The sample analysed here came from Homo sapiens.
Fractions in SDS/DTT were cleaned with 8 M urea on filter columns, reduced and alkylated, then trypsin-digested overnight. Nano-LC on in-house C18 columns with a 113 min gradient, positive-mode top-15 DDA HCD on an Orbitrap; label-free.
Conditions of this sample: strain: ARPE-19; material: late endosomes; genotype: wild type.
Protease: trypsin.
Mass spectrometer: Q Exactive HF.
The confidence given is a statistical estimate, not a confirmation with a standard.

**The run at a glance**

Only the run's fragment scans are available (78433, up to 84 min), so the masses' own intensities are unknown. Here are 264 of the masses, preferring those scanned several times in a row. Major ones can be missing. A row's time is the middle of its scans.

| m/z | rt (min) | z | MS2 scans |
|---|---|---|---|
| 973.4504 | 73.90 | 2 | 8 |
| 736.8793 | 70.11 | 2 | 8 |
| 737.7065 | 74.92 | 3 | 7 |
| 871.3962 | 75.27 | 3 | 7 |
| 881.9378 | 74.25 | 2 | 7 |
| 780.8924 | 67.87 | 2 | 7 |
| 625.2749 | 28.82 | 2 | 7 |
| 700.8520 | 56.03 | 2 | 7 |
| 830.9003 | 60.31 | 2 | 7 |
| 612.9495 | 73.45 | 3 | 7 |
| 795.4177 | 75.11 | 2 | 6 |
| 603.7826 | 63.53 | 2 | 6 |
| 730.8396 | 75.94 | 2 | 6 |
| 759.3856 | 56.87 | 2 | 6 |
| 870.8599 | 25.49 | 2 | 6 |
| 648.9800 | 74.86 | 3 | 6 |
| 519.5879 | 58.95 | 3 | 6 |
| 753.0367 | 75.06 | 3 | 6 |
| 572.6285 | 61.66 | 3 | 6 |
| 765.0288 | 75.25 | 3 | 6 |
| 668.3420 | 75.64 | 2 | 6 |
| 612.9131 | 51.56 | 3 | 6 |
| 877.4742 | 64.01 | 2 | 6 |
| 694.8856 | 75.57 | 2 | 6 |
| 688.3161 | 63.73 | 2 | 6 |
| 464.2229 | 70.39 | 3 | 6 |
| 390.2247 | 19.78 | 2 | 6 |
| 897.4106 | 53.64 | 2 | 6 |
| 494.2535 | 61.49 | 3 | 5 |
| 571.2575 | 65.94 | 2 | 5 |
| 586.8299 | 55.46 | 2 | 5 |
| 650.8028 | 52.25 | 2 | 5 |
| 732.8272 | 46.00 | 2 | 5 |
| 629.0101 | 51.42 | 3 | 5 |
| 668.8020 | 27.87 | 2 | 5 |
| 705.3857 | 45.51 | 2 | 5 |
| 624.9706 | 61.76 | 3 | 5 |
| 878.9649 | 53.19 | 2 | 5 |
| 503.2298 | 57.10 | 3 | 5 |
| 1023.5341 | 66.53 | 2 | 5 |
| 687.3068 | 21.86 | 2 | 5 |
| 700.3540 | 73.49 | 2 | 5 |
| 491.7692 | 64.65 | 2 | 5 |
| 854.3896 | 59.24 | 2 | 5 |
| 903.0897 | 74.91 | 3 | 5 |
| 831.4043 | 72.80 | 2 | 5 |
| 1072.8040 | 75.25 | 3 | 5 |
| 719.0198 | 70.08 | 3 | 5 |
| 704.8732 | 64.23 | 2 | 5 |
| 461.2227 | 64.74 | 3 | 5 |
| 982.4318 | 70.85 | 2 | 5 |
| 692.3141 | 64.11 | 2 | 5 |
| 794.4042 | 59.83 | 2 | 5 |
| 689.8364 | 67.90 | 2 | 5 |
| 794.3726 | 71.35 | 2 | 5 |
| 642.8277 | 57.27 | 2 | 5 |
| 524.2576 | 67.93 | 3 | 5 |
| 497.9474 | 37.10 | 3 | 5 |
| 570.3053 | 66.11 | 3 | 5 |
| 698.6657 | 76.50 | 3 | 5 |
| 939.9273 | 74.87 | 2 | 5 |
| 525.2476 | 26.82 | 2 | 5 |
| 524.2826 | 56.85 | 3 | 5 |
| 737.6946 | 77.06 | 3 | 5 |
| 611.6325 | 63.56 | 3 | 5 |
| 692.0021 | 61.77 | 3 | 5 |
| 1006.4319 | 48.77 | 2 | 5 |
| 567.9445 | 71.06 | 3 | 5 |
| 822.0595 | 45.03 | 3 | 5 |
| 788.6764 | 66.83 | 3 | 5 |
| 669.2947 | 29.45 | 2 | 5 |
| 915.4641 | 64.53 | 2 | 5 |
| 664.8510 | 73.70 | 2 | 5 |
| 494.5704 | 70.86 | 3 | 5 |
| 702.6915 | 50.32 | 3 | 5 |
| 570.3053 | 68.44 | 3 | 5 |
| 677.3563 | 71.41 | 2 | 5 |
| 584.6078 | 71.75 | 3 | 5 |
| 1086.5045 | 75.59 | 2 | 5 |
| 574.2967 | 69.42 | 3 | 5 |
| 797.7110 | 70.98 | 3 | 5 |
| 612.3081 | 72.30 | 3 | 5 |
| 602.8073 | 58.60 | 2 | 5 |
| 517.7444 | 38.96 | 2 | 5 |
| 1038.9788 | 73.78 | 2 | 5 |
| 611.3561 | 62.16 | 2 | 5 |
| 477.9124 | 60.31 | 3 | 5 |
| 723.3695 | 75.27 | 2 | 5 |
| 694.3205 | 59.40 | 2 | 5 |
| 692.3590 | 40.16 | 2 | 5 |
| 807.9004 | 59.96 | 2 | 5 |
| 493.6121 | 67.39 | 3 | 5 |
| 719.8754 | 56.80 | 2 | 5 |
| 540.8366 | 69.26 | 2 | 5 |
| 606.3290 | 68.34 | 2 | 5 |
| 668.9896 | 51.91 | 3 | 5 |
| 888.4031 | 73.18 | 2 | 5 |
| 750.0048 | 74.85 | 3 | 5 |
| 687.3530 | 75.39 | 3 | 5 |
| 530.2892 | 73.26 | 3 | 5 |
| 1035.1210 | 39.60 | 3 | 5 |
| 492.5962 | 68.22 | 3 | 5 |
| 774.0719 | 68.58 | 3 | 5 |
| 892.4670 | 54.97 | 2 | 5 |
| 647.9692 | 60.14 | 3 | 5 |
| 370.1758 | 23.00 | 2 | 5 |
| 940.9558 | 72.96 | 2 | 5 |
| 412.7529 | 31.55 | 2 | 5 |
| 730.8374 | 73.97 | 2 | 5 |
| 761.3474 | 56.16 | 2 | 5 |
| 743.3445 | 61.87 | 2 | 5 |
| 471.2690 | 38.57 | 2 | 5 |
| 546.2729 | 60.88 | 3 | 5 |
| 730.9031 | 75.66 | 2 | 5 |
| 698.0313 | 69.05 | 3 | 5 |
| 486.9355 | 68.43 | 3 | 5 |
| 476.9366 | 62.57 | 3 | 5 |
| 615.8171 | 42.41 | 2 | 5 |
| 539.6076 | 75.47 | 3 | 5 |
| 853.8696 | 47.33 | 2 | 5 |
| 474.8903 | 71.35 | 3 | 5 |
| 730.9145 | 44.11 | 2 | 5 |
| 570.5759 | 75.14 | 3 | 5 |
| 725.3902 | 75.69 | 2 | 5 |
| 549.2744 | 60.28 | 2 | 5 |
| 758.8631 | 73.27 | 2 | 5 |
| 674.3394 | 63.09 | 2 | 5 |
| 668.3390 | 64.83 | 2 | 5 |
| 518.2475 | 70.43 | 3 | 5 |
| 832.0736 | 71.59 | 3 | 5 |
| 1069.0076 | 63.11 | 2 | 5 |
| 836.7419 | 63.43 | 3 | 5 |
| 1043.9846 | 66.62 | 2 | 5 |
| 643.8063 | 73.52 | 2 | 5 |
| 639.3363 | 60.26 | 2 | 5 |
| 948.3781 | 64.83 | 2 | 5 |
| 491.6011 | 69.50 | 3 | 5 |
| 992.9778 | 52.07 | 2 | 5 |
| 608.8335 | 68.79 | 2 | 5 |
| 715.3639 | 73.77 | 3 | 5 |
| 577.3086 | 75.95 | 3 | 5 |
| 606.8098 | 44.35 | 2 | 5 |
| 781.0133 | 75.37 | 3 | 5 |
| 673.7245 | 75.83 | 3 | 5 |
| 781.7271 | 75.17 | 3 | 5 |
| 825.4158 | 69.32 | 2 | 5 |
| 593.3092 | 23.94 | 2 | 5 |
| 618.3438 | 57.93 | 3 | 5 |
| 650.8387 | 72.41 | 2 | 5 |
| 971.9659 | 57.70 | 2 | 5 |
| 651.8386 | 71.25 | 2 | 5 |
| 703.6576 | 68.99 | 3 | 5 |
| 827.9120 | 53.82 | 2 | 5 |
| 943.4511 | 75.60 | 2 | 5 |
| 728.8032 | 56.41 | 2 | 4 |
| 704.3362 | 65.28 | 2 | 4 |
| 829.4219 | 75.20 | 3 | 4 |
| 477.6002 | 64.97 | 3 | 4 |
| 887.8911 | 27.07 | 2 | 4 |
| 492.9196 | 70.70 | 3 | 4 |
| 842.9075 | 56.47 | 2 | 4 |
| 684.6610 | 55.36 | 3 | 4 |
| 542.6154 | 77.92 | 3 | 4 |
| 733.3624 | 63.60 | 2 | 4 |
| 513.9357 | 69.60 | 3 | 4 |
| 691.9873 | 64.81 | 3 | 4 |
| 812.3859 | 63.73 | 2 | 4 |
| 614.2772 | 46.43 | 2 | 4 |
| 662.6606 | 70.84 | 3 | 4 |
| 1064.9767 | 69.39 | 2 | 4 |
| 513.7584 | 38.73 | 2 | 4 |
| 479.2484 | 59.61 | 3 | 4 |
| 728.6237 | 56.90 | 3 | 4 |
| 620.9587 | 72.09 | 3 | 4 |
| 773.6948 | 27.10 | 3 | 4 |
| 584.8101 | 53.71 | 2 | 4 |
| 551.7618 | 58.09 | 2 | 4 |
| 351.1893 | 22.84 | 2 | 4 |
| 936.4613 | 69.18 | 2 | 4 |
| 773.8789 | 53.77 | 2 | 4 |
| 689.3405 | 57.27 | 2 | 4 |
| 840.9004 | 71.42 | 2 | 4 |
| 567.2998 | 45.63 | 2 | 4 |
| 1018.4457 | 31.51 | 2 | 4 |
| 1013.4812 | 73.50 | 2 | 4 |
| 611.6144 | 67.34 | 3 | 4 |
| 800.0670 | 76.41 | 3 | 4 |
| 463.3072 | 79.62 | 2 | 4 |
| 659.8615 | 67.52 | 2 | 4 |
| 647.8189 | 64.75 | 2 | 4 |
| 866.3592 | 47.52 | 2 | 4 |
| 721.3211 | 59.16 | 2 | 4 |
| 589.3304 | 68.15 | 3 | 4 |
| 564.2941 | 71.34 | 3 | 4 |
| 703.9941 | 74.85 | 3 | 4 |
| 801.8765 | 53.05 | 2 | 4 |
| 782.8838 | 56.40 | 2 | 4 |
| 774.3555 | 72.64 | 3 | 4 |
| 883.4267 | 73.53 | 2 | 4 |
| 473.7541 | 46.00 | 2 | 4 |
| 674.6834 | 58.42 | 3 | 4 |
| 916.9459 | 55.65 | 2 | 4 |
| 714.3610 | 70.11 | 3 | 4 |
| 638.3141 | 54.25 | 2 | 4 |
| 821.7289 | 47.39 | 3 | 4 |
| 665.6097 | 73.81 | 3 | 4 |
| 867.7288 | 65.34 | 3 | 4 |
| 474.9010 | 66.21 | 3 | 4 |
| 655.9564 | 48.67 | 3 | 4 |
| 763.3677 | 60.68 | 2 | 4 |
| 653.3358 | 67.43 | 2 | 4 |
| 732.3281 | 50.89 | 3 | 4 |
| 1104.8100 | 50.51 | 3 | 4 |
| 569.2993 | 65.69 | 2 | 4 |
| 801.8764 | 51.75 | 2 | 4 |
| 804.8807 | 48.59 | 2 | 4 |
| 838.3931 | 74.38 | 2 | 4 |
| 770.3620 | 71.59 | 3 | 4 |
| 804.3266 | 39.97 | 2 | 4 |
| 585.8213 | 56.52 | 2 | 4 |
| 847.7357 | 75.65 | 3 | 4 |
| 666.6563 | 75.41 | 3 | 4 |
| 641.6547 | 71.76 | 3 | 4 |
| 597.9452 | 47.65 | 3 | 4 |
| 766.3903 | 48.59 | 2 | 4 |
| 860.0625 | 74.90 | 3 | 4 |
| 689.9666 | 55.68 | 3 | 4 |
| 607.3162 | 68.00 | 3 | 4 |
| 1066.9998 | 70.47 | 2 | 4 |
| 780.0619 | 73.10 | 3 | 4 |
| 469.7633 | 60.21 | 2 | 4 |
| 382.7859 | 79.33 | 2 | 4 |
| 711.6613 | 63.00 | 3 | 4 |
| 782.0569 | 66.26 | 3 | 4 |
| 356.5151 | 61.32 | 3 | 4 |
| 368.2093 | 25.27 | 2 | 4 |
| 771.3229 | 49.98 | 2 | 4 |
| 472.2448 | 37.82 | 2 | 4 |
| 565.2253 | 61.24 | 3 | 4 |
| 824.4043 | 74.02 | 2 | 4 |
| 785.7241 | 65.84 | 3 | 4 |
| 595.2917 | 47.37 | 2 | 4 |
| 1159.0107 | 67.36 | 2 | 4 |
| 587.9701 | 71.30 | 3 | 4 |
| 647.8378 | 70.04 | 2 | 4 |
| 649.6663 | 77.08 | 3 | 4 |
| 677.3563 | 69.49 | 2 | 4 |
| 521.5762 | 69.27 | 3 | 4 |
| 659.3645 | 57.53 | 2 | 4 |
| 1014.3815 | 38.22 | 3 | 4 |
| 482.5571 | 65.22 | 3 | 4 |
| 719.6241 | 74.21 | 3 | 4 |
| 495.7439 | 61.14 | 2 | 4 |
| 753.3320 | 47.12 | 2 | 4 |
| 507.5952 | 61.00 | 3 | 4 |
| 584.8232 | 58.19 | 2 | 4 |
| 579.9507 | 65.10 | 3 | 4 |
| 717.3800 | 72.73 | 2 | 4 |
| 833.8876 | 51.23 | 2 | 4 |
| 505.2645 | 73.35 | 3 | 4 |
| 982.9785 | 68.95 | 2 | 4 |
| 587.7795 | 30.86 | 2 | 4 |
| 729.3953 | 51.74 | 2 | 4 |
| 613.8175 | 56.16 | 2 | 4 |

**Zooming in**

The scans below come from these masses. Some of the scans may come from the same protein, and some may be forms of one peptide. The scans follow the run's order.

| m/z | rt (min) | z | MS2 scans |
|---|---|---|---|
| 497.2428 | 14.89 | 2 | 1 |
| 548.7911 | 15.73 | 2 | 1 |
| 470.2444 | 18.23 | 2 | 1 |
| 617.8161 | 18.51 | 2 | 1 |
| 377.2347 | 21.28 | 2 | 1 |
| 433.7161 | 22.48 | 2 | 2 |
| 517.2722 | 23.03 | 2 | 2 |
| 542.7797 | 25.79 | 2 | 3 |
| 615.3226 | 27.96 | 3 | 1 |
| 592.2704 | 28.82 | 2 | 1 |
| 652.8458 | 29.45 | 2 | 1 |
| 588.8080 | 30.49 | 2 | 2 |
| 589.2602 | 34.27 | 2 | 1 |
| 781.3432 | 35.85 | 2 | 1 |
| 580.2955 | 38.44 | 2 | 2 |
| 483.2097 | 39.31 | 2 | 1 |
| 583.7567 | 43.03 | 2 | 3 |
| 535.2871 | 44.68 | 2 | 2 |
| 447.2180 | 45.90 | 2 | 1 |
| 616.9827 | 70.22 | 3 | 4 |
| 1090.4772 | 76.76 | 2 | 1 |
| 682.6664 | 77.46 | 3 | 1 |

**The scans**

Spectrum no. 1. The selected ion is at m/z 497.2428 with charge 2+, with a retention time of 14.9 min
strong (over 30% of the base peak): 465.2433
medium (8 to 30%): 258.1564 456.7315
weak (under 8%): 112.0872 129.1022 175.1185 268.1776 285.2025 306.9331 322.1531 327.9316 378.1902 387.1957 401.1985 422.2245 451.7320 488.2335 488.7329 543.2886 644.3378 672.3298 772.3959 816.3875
Candidates:
- KREEEM(ox)R (fairly high)
Peak identities:
112.0872 → Imm-R-NH3
175.1185 → y1+
258.1564 → y2-CH4SO+
268.1776 → b2-NH3+
285.2025 → b2+
322.1531 → y2+
387.1957 → y3-CH4SO+
465.2433 → precursor-CH4SO++
488.2335 → precursor-H2O++
488.7329 → precursor-NH3++
543.2886 → b4+
644.3378 → a5+
672.3298 → b5+

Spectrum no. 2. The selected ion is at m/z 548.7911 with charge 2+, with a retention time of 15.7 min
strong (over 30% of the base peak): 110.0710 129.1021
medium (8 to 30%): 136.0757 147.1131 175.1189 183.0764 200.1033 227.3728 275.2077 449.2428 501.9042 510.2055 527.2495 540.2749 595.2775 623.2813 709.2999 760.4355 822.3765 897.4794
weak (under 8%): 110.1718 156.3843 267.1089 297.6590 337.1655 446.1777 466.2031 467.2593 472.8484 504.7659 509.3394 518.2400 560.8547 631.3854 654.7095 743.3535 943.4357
Candidates:
- AQHEENIKK (high)
Peak identities:
110.0710 → Imm-H
129.1021 → y1-H2O+
147.1131 → y1+
183.0764 → b2-NH3+
200.1033 → b2+
267.1089 → HE internal
275.2077 → y2+
337.1655 → b3+
449.2428 → y7++
466.2031 → b4+
504.7659 → y8-NH3++
540.2749 → precursor-NH3++
631.3854 → y5+
709.2999 → b6+
822.3765 → b7+
897.4794 → y7+

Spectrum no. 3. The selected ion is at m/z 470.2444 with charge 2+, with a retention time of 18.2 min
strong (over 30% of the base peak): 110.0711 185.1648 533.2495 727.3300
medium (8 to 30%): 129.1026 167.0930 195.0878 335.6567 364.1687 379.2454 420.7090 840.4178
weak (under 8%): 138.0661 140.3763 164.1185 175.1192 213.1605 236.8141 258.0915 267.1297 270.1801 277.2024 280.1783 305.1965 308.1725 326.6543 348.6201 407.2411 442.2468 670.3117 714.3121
Candidates:
- VLGHPC(cam)TR (high)
Peak identities:
110.0711 → Imm-H
167.0930 → GH-CO internal
175.1192 → y1+
185.1648 → a2+
195.0878 → GH internal
213.1605 → b2+
258.0915 → PC(cam) internal
267.1297 → y4++
270.1801 → b3+
308.1725 → LGH internal
326.6543 → y5-H2O++
335.6567 → y5++
364.1687 → y6++
379.2454 → a4+
407.2411 → b4+
420.7090 → y7++
533.2495 → y4+
670.3117 → y5+
727.3300 → y6+
840.4178 → y7+

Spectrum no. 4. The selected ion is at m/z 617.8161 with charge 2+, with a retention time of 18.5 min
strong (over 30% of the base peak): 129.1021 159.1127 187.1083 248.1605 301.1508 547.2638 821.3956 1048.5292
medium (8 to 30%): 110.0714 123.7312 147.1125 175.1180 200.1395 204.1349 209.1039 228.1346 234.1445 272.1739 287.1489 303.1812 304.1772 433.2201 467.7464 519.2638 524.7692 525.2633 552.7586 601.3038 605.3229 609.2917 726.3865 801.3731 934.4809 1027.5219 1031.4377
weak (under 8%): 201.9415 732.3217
Candidates:
- SVNLSENKDTK (high)
Peak identities:
129.1021 → y1-H2O+
147.1125 → y1+
159.1127 → a2+
187.1083 → b2+
200.1395 → NL-CO internal
228.1346 → NL internal
248.1605 → y2+
301.1508 → b3+
467.7464 → y8++
524.7692 → y9++
605.3229 → y5+
821.3956 → y7+
934.4809 → y8+
1048.5292 → y9+

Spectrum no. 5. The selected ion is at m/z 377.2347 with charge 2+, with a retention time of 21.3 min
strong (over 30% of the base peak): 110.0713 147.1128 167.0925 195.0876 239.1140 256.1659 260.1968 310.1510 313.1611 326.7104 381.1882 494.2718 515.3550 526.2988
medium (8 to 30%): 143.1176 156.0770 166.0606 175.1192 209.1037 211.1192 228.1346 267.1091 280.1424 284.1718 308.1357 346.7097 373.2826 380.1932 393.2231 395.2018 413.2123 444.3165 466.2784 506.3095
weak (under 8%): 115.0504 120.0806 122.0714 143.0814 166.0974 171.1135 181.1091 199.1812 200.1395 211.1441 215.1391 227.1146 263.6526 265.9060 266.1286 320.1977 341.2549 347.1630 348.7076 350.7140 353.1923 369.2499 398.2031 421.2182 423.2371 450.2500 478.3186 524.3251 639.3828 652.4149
Candidates:
- THAALLK (high)
Peak identities:
110.0713 → Imm-H
143.0814 → AA internal
147.1128 → y1+
181.1091 → HA-CO internal
209.1037 → HA internal
211.1192 → a2+
239.1140 → b2+
256.1659 → AAL internal
260.1968 → y2+
280.1424 → HAA internal
310.1510 → b3+
326.7104 → y6++
353.1923 → a4+
369.2499 → AALL internal
373.2826 → y3+
381.1882 → b4+
393.2231 → HAAL internal
444.3165 → y4+
466.2784 → a5+
494.2718 → b5+
515.3550 → y5+
652.4149 → y6+

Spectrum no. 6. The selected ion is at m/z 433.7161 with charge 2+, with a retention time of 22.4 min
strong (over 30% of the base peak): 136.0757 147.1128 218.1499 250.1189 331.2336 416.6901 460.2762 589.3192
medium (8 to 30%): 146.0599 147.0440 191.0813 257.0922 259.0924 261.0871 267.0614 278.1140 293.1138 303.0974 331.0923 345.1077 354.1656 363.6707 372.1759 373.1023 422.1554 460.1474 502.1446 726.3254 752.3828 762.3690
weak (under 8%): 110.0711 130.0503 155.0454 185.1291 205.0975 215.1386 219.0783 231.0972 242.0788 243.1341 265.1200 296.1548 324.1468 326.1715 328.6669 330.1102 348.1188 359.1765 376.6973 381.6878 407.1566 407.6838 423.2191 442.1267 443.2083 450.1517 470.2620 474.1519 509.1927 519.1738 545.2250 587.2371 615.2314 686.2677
Candidates:
- NYEEIAK (high)
Peak identities:
136.0757 → Imm-Y
147.1128 → y1+
185.1291 → IA internal
215.1386 → EI-CO internal
218.1499 → y2+
231.0972 → EE-CO internal
243.1341 → EI internal
250.1189 → a2+
259.0924 → EE internal
261.0871 → b2-NH3+
265.1200 → YE-CO internal
278.1140 → b2+
293.1138 → YE internal
331.2336 → y3+
354.1656 → EEI-H2O internal
372.1759 → EEI internal
376.6973 → y6++
407.1566 → b3+
422.1554 → YEE internal
460.2762 → y4+
519.1738 → b4-NH3+
589.3192 → y5+
752.3828 → y6+

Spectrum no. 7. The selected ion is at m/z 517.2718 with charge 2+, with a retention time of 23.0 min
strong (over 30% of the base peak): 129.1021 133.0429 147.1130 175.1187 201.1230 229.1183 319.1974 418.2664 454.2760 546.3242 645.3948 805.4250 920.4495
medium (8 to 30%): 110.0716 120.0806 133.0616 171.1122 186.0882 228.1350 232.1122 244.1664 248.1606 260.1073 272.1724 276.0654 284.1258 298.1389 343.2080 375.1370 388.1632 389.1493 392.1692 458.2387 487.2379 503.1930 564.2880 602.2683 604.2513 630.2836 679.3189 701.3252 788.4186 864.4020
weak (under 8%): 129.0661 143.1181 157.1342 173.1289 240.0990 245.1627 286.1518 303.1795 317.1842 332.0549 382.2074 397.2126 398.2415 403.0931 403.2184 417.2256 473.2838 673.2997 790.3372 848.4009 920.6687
Candidates:
- IDC(cam)VQVATK (high)
Peak identities:
129.1021 → y1-H2O+
133.0429 → Imm-C(cam)
147.1130 → y1+
201.1230 → a2+
229.1183 → b2+
248.1606 → y2+
319.1974 → y3+
388.1632 → C(cam)VQ internal
389.1493 → b3+
398.2415 → VQVA internal
403.2184 → y7++
418.2664 → y4+
503.1930 → DC(cam)VQ internal
546.3242 → y5+
645.3948 → y6+
805.4250 → y7+
920.4495 → y8+

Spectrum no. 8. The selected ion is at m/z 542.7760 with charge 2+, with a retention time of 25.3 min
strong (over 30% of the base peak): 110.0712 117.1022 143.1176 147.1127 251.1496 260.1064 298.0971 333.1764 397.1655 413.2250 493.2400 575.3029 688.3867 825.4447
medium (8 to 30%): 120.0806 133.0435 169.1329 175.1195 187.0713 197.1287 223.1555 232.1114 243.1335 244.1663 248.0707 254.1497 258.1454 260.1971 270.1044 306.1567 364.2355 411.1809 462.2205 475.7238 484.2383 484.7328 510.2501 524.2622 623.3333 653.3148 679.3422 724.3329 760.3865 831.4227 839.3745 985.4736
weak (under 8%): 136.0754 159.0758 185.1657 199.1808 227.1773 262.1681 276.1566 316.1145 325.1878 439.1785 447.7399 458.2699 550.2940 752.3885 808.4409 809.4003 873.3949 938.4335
Candidates:
- VC(cam)HLLEGEK (high)
Peak identities:
110.0712 → Imm-H
133.0435 → Imm-C(cam)
147.1127 → y1+
159.0758 → EG-CO internal
187.0713 → EG internal
199.1808 → LL-CO internal
223.1555 → HL-CO internal
227.1773 → LL internal
232.1114 → a2+
243.1335 → LE internal
251.1496 → HL internal
258.1454 → y2-H2O+
260.1064 → b2+
270.1044 → C(cam)H-CO internal
276.1566 → y2+
298.0971 → C(cam)H internal
316.1145 → EGE internal
333.1764 → y3+
364.2355 → HLL internal
397.1655 → b3+
411.1809 → C(cam)HL internal
413.2250 → y7++
462.2205 → y4+
484.2383 → y8-H2O++
484.7328 → y8-NH3++
493.2400 → y8++
510.2501 → b4+
524.2622 → C(cam)HLL internal
575.3029 → y5+
623.3333 → b5+
688.3867 → y6+
809.4003 → b7+
825.4447 → y7+
938.4335 → b8+
985.4736 → y8+

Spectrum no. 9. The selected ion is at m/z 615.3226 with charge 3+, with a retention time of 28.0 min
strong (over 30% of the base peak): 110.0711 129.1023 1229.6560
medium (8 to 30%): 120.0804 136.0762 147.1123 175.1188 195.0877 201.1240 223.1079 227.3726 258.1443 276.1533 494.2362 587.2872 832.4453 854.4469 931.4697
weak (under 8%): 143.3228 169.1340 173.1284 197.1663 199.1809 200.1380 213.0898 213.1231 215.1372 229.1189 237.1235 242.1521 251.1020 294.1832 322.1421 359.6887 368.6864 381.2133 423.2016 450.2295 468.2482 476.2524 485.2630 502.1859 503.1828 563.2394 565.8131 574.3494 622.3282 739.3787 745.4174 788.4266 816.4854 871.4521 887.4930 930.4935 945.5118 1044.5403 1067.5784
Candidates:
- HGVEAKNYEEIAKVEK (high)
Peak identities:
110.0711 → Imm-H
129.1023 → y1-H2O+
136.0762 → Imm-Y
147.1123 → y1+
195.0877 → b2+
258.1443 → y2-H2O+
276.1533 → y2+
359.6887 → b7-H2O++
368.6864 → b7++
423.2016 → b4+
450.2295 → b8++
494.2362 → b5+
574.3494 → y5+
622.3282 → b6+
816.4854 → y7+
945.5118 → y8+

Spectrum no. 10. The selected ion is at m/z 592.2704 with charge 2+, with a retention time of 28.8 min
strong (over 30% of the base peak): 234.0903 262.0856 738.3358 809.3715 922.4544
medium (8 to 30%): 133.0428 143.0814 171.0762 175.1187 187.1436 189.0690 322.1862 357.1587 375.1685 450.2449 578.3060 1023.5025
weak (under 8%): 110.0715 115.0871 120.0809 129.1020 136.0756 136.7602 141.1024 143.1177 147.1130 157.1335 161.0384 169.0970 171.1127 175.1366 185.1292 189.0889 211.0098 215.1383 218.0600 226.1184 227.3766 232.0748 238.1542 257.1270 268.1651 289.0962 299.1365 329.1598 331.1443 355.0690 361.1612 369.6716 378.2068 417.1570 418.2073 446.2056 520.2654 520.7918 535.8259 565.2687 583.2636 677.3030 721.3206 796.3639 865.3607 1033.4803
Candidates:
- C(cam)TLAC(cam)QQFR (high)
Peak identities:
120.0809 → Imm-F
133.0428 → a1+
157.1335 → LA-CO internal
175.1187 → y1+
185.1292 → LA internal
187.1436 → TL-CO internal
215.1383 → TL internal
232.0748 → AC(cam) internal
234.0903 → a2+
262.0856 → b2+
289.0962 → C(cam)Q internal
322.1862 → y2+
357.1587 → b3-H2O+
361.1612 → y5-NH3++
369.6716 → y5++
375.1685 → b3+
417.1570 → C(cam)QQ internal
446.2056 → b4+
450.2449 → y3+
578.3060 → y4+
583.2636 → precursor-H2O++
738.3358 → y5+
809.3715 → y6+
922.4544 → y7+
1023.5025 → y8+

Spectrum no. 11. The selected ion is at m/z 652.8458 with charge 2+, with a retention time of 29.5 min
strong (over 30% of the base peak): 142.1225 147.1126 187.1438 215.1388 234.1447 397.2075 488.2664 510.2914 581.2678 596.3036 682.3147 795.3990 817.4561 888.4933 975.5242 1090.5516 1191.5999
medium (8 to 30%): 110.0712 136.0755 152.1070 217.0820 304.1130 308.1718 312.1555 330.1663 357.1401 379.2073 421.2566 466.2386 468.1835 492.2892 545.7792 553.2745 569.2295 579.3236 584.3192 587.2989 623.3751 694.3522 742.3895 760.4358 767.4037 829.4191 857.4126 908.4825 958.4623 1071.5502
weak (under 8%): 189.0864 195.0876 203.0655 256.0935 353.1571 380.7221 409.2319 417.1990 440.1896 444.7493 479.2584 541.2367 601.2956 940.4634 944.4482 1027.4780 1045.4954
Candidates:
- ITDSAGHILYSK (high)
Peak identities:
110.0712 → Imm-H
136.0755 → Imm-Y
147.1126 → y1+
187.1438 → a2+
189.0864 → TD-CO internal
195.0876 → GH internal
203.0655 → DS internal
215.1388 → b2+
217.0820 → TD internal
234.1447 → y2+
304.1130 → TDS internal
308.1718 → GHI internal
312.1555 → b3-H2O+
330.1663 → b3+
353.1571 → SAGH internal
379.2073 → AGHI internal
380.7221 → y6++
397.2075 → y3+
409.2319 → y7++
417.1990 → b4+
421.2566 → GHIL internal
444.7493 → y8++
479.2584 → y9-H2O++
488.2664 → y9++
510.2914 → y4+
545.7792 → y10++
587.2989 → y11-H2O++
596.3036 → y11++
623.3751 → y5+
682.3147 → b7+
760.4358 → y6+
767.4037 → a8+
795.3990 → b8+
817.4561 → y7+
888.4933 → y8+
908.4825 → b9+
975.5242 → y9+
1071.5502 → b10+
1090.5516 → y10+
1191.5999 → y11+

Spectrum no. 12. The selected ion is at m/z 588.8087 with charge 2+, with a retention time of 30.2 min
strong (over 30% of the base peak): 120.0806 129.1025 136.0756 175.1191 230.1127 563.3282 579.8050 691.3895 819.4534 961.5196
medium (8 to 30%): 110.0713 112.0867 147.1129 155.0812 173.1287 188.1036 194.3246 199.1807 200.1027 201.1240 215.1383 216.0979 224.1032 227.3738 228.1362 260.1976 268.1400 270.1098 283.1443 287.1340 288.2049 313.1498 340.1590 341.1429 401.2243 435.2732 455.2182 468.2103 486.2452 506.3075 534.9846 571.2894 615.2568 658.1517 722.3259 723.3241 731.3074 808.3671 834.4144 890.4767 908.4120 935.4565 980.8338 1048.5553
Candidates:
- QSAAQQGAFLR (high)
Peak identities:
112.0867 → Imm-R-NH3
120.0806 → Imm-F
175.1191 → y1+
188.1036 → a2+
200.1027 → AQ internal
216.0979 → b2+
230.1127 → SAA internal
270.1098 → b3-NH3+
287.1340 → b3+
288.2049 → y2+
340.1590 → b4-H2O+
341.1429 → b4-NH3+
435.2732 → y3+
506.3075 → y4+
563.3282 → y5+
579.8050 → precursor-H2O++
691.3895 → y6+
819.4534 → y7+
890.4767 → y8+
961.5196 → y9+
1048.5553 → y10+

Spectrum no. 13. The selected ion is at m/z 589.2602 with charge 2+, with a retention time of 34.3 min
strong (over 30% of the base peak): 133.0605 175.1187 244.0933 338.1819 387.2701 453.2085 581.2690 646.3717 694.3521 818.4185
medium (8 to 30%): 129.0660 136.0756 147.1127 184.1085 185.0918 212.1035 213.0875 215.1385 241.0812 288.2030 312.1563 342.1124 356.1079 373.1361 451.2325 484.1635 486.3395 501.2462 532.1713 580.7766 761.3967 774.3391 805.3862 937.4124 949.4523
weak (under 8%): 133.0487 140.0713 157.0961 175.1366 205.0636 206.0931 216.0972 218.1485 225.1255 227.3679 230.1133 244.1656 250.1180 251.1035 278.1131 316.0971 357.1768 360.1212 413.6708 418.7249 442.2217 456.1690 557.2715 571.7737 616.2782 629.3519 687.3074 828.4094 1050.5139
Candidates:
- (pyro)-QEDQLQDYR (high)
Peak identities:
136.0756 → Imm-Y
175.1187 → y1+
213.0875 → a2+
241.0812 → b2+
338.1819 → y2+
356.1079 → b3+
357.1768 → DQL internal
373.1361 → EDQ internal
453.2085 → y3+
456.1690 → a4+
484.1635 → b4+
581.2690 → y4+
694.3521 → y5+
805.3862 → y6-NH3+
Further peaks fit a co-eluting peptide: QTMGDC(cam)VVLR/2 at m/z 589.79, with b2+ 230.1133, y2+ 288.2030, y3+ 387.2701, y4+ 486.3395, y5+ 646.3717, y6+ 761.3967, y7+ 818.4185, y8+ 949.4523

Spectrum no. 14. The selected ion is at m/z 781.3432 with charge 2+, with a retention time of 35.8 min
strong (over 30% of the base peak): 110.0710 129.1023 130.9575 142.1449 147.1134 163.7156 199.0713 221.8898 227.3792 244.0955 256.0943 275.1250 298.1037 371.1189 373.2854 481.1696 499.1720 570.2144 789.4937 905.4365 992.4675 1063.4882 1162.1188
Candidates:
- TN(-nh3)GDQASC(cam)ENELLK (medium)
Peak identities:
129.1023 → y1-H2O+
147.1134 → y1+
199.0713 → b2+
256.0943 → b3+
371.1189 → b4+
373.2854 → y3+
481.1696 → b5-H2O+
499.1720 → b5+
570.2144 → b6+
905.4365 → y7+
992.4675 → y8+
1063.4882 → y9+

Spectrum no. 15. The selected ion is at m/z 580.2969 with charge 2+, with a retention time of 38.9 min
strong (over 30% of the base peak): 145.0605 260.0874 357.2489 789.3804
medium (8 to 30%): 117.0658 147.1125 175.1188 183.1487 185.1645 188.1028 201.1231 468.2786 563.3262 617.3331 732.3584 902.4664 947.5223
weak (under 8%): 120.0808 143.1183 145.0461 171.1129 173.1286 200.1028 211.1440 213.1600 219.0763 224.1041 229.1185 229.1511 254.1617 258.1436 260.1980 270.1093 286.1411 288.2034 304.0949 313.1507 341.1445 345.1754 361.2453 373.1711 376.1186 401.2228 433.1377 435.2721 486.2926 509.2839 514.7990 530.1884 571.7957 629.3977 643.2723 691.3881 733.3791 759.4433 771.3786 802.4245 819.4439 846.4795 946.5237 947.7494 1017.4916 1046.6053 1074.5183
Compared with scan 12, this peptide measures about 17.02 Da lighter. The peaks in common include that scan's y1+, y2+, y3+, y5+, y6+ and y7+. Moved by the same mass: scan 12's b3+ to 270.1093.
Candidates:
- (pyro)-QSAAQQGAFLR (fairly high)
Peak identities:
120.0808 → Imm-F
175.1188 → y1+
270.1093 → b3+
288.2034 → y2+
313.1507 → a4+
341.1445 → b4+
435.2721 → y3+
563.3262 → y5+
691.3881 → y6+
802.4245 → y7-NH3+
819.4439 → y7+
Further peaks fit a co-eluting peptide: SGDLGDMEPLK/2 at m/z 581.28, with b2+ 145.0605, y1+ 147.1125, b3+ 260.0874, y2+ 260.1980, y3+ 357.2489, b4+ 373.1711, y4+ 486.2926, y5+ 617.3331, y6+ 732.3584, y7+ 789.3804, y8+ 902.4664, y9+ 1017.4916, y10+ 1074.5183

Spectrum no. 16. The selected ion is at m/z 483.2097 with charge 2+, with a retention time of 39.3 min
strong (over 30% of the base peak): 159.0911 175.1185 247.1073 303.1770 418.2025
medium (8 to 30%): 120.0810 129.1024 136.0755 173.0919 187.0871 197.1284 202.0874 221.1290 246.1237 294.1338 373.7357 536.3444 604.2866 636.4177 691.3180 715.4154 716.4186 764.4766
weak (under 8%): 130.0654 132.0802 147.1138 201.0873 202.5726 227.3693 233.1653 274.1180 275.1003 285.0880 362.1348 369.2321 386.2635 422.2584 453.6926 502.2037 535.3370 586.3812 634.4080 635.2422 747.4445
Candidates:
- (pyro)-QYSWDQR (high)
Peak identities:
136.0755 → Imm-Y
159.0911 → Imm-W
175.1185 → y1+
246.1237 → SW-CO internal
247.1073 → a2+
274.1180 → SW internal
275.1003 → b2+
294.1338 → y4-NH3++
303.1770 → y2+
362.1348 → b3+
418.2025 → y3+
604.2866 → y4+
691.3180 → y5+

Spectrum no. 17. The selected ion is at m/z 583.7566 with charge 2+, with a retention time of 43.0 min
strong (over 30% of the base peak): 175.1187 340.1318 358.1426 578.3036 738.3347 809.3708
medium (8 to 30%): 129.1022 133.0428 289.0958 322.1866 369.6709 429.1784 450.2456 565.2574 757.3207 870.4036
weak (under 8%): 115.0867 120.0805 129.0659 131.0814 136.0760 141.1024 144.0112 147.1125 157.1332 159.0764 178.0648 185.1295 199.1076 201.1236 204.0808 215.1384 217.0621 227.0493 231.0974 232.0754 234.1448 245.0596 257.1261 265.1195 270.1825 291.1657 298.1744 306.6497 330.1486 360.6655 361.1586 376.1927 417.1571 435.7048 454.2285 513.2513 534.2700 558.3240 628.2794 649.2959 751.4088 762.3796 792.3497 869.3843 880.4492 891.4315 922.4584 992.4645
Relative to scan 10, this peptide measures about 17.03 Da lighter. The peaks in common include that scan's y1+, y2+, y3+, y4+, y5+, y5++, y6+ and y7+. Moved by the same mass: that scan's b2+ to 245.0596, b3+ to 358.1426, b4+ to 429.1784.
Candidates:
- C(pyrocam)TLAC(cam)QQFR (medium)
Peak identities:
120.0805 → Imm-F
133.0428 → Imm-C(cam)
157.1332 → LA-CO internal
175.1187 → y1+
185.1295 → LA internal
204.0808 → AC(cam)-CO internal
215.1384 → TL internal
217.0621 → a2+
227.0493 → b2-H2O+
232.0754 → AC(cam) internal
245.0596 → b2+
257.1261 → QQ internal
289.0958 → C(cam)Q internal
322.1866 → y2+
330.1486 → a3+
340.1318 → b3-H2O+
358.1426 → b3+
361.1586 → y5-NH3++
369.6709 → y5++
417.1571 → C(cam)QQ internal
429.1784 → b4+
450.2456 → y3+
578.3036 → y4+
738.3347 → y5+
792.3497 → y6-NH3+
809.3708 → y6+
922.4584 → y7+

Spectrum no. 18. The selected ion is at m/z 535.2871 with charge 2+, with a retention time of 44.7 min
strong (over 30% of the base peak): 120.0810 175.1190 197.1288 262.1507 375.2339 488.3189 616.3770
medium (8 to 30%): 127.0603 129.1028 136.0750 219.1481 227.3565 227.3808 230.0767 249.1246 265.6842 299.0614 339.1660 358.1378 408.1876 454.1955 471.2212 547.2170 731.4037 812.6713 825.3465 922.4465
Candidates:
- (pyro)-QLNDQLISR (high)
Peak identities:
175.1190 → y1+
197.1288 → a2+
230.0767 → ND internal
262.1507 → y2+
339.1660 → b3+
358.1378 → NDQ internal
375.2339 → y3+
454.1955 → b4+
471.2212 → LNDQ internal
488.3189 → y4+
616.3770 → y5+
731.4037 → y6+

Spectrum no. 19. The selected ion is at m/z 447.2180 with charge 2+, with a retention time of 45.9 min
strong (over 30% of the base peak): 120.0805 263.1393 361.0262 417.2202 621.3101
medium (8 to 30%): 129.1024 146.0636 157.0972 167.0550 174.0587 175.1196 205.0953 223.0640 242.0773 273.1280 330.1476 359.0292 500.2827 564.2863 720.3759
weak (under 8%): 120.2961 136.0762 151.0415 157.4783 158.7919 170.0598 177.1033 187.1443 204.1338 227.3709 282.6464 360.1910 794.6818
Candidates:
- (ac)-MVGFGANR (high)
Peak identities:
120.0805 → Imm-F
129.1024 → VG-CO internal
146.0636 → a1+
157.0972 → VG internal
174.0587 → b1+
175.1196 → y1+
177.1033 → GF-CO internal
205.0953 → GF internal
273.1280 → b2+
282.6464 → y5++
330.1476 → b3+
417.2202 → y4+
564.2863 → y5+
621.3101 → y6+
720.3759 → y7+

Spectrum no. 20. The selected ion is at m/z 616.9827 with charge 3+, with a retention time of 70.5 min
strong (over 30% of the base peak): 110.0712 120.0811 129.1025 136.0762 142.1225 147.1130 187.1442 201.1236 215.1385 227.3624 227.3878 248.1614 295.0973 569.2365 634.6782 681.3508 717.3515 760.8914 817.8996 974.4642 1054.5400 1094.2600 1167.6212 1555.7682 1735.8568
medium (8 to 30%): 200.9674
Against scan 11, the neutral mass is about 544.25 Da heavier. Recurring here: scan 11's b2+ and y1+. Shifted by that mass, divided by the ion's charge: that scan's y4+ to 1054.5400 (y9+ here), y5+ to 1167.6212 (y10+ here), y7++ to 681.3508 (y12++ here), y10++ to 817.8996 (y15++ here), y11+ to 1735.8568 (y16+ here).
Candidates:
- ITDSAGHILYSKEDATK (fairly high)
Peak identities:
110.0712 → Imm-H
129.1025 → y1-H2O+
136.0762 → Imm-Y
147.1130 → y1+
187.1442 → a2+
215.1385 → b2+
248.1614 → y2+
681.3508 → y12++
817.8996 → y15++
1054.5400 → y9+
1167.6212 → y10+
1735.8568 → y16+

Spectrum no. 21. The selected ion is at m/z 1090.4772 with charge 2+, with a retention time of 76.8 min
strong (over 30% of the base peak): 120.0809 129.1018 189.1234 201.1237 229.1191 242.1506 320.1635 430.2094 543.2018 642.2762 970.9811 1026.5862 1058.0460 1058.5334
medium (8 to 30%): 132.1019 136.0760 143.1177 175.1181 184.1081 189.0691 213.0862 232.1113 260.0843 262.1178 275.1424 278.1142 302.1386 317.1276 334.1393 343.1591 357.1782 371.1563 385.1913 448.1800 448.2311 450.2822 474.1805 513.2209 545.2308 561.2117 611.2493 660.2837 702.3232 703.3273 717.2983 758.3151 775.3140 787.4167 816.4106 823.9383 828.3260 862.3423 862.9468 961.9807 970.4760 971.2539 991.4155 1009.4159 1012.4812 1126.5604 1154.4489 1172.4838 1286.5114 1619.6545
Candidates:
- ETASGDVDSFYNFADIQMGI (high)
Peak identities:
120.0809 → Imm-F
132.1019 → y1+
136.0760 → Imm-Y
189.1234 → y2+
213.0862 → b2-H2O+
302.1386 → b3+
317.1276 → QMG internal
320.1635 → y3+
334.1393 → FAD internal
357.1782 → DIQ internal
371.1563 → b4-H2O+
430.2094 → y4-H2O+
448.1800 → NFAD internal
448.2311 → y4+
543.2018 → b6-H2O+
561.2117 → b6+
642.2762 → b7-H2O+
660.2837 → b7+
775.3140 → b8+
862.3423 → b9+
991.4155 → b10-H2O+
1009.4159 → b10+
1154.4489 → b11-H2O+
1172.4838 → b11+
1286.5114 → b12+
1619.6545 → b15+

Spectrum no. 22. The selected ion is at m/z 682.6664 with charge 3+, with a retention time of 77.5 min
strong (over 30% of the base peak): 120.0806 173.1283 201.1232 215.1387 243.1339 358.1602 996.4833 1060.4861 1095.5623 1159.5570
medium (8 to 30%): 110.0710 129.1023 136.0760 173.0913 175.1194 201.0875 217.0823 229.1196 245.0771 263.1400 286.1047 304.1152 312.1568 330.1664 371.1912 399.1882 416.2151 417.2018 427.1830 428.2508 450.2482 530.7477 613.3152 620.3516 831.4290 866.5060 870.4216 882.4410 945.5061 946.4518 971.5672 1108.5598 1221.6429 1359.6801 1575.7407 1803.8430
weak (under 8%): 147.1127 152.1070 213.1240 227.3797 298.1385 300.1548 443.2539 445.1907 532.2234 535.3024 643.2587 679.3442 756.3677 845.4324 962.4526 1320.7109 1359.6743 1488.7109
Candidates:
- LEDLSESIVNDFAYM(ox)K(fo)K (fairly high)
Peak identities:
120.0806 → Imm-F
129.1023 → y1-H2O+
136.0760 → Imm-Y
147.1127 → y1+
152.1070 → y2++
173.1283 → LS-CO internal
201.1232 → LS internal
215.1387 → a2+
217.0823 → SE internal
229.1196 → DL internal
243.1339 → b2+
245.0771 → ED internal
286.1047 → SES-H2O internal
304.1152 → SES internal
330.1664 → a3+
358.1602 → b3+
416.2151 → y6++
417.2018 → LSES internal
450.2482 → y3+
530.7477 → y8++
613.3152 → y4+
831.4290 → y6+
882.4410 → y7-CH4SO+
946.4518 → y7+
996.4833 → y8-CH4SO+
1060.4861 → y8+
1095.5623 → y9-CH4SO+
1159.5570 → y9+
1359.6743 → y11+
1488.7109 → y12+
1575.7407 → y13+
1803.8430 → y15+

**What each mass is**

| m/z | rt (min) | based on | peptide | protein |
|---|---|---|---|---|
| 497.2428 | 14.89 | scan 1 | KREEEM(ox)R | TMED10 |
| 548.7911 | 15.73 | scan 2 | AQHEENIKK | GOLM2 |
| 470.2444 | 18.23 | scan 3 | VLGHPC(cam)TR | PTPRM |
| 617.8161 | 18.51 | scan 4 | SVNLSENKDTK | TRAPPC8 |
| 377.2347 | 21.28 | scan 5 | THAALLK | CMTM7 |
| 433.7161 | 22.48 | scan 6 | NYEEIAK | TMED10 |
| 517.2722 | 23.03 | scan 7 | IDC(cam)VQVATK | PTPRM |
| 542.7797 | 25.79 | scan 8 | VC(cam)HLLEGEK | INSR |
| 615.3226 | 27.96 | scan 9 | HGVEAKNYEEIAKVEK | TMED10 |
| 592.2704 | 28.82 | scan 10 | C(cam)TLAC(cam)QQFR | RP2 |
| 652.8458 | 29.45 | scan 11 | ITDSAGHILYSK | TMED10 |
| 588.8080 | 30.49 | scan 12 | QSAAQQGAFLR | TRAPPC8 |
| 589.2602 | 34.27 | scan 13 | (pyro)-QEDQLQDYR | GOLM2 |
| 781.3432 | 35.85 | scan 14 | TN(-nh3)GDQASC(cam)ENELLK (uncertain) | INSR, if the peptide is right |
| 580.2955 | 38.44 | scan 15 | (pyro)-QSAAQQGAFLR | TRAPPC8 |
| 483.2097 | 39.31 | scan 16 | (pyro)-QYSWDQR | RP2 |
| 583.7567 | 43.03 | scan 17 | C(pyrocam)TLAC(cam)QQFR (uncertain) | RP2, if the peptide is right |
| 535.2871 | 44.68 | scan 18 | (pyro)-QLNDQLISR | TRAPPC8 |
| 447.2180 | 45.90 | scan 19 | (ac)-MVGFGANR | GOLM2 |
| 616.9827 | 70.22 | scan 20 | ITDSAGHILYSKEDATK | TMED10 |
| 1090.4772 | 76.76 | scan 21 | ETASGDVDSFYNFADIQMGI | RP2 |
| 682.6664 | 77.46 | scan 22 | LEDLSESIVNDFAYM(ox)K(fo)K | TMED10 |

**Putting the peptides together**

- Scans 1, 6, 9, 11, 20 and 22: 6 peptides of Transmembrane emp24 domain-containing protein 10 (TMED10, P49755). These scans cover residues 76-92, 128-143 and 154-176 of its 219 residues.
- Scans 2, 13 and 19: 3 peptides of Protein GOLM2 (GOLM2, Q6P4E1). These scans cover residues 1-8, 140-148 and 174-182 of its 436 residues.
- Scans 3 and 7: 2 peptides of Receptor-type tyrosine-protein phosphatase mu (PTPRM, P28827). These scans cover residues 177-184 and 714-722 of its 1452 residues.
- Scans 4, 12, 15 and 18: 3 peptides of Trafficking protein particle complex subunit 8 (TRAPPC8, Q9Y2L5). These scans cover residues 370-378, 634-644 and 1137-1147 of its 1435 residues.
- Scans 10, 16 and 21: 3 peptides of Protein XRP2 (RP2, O75695). These scans cover residues 26-32, 110-118 and 331-350 of its 350 residues. Scan 17 may belong here too.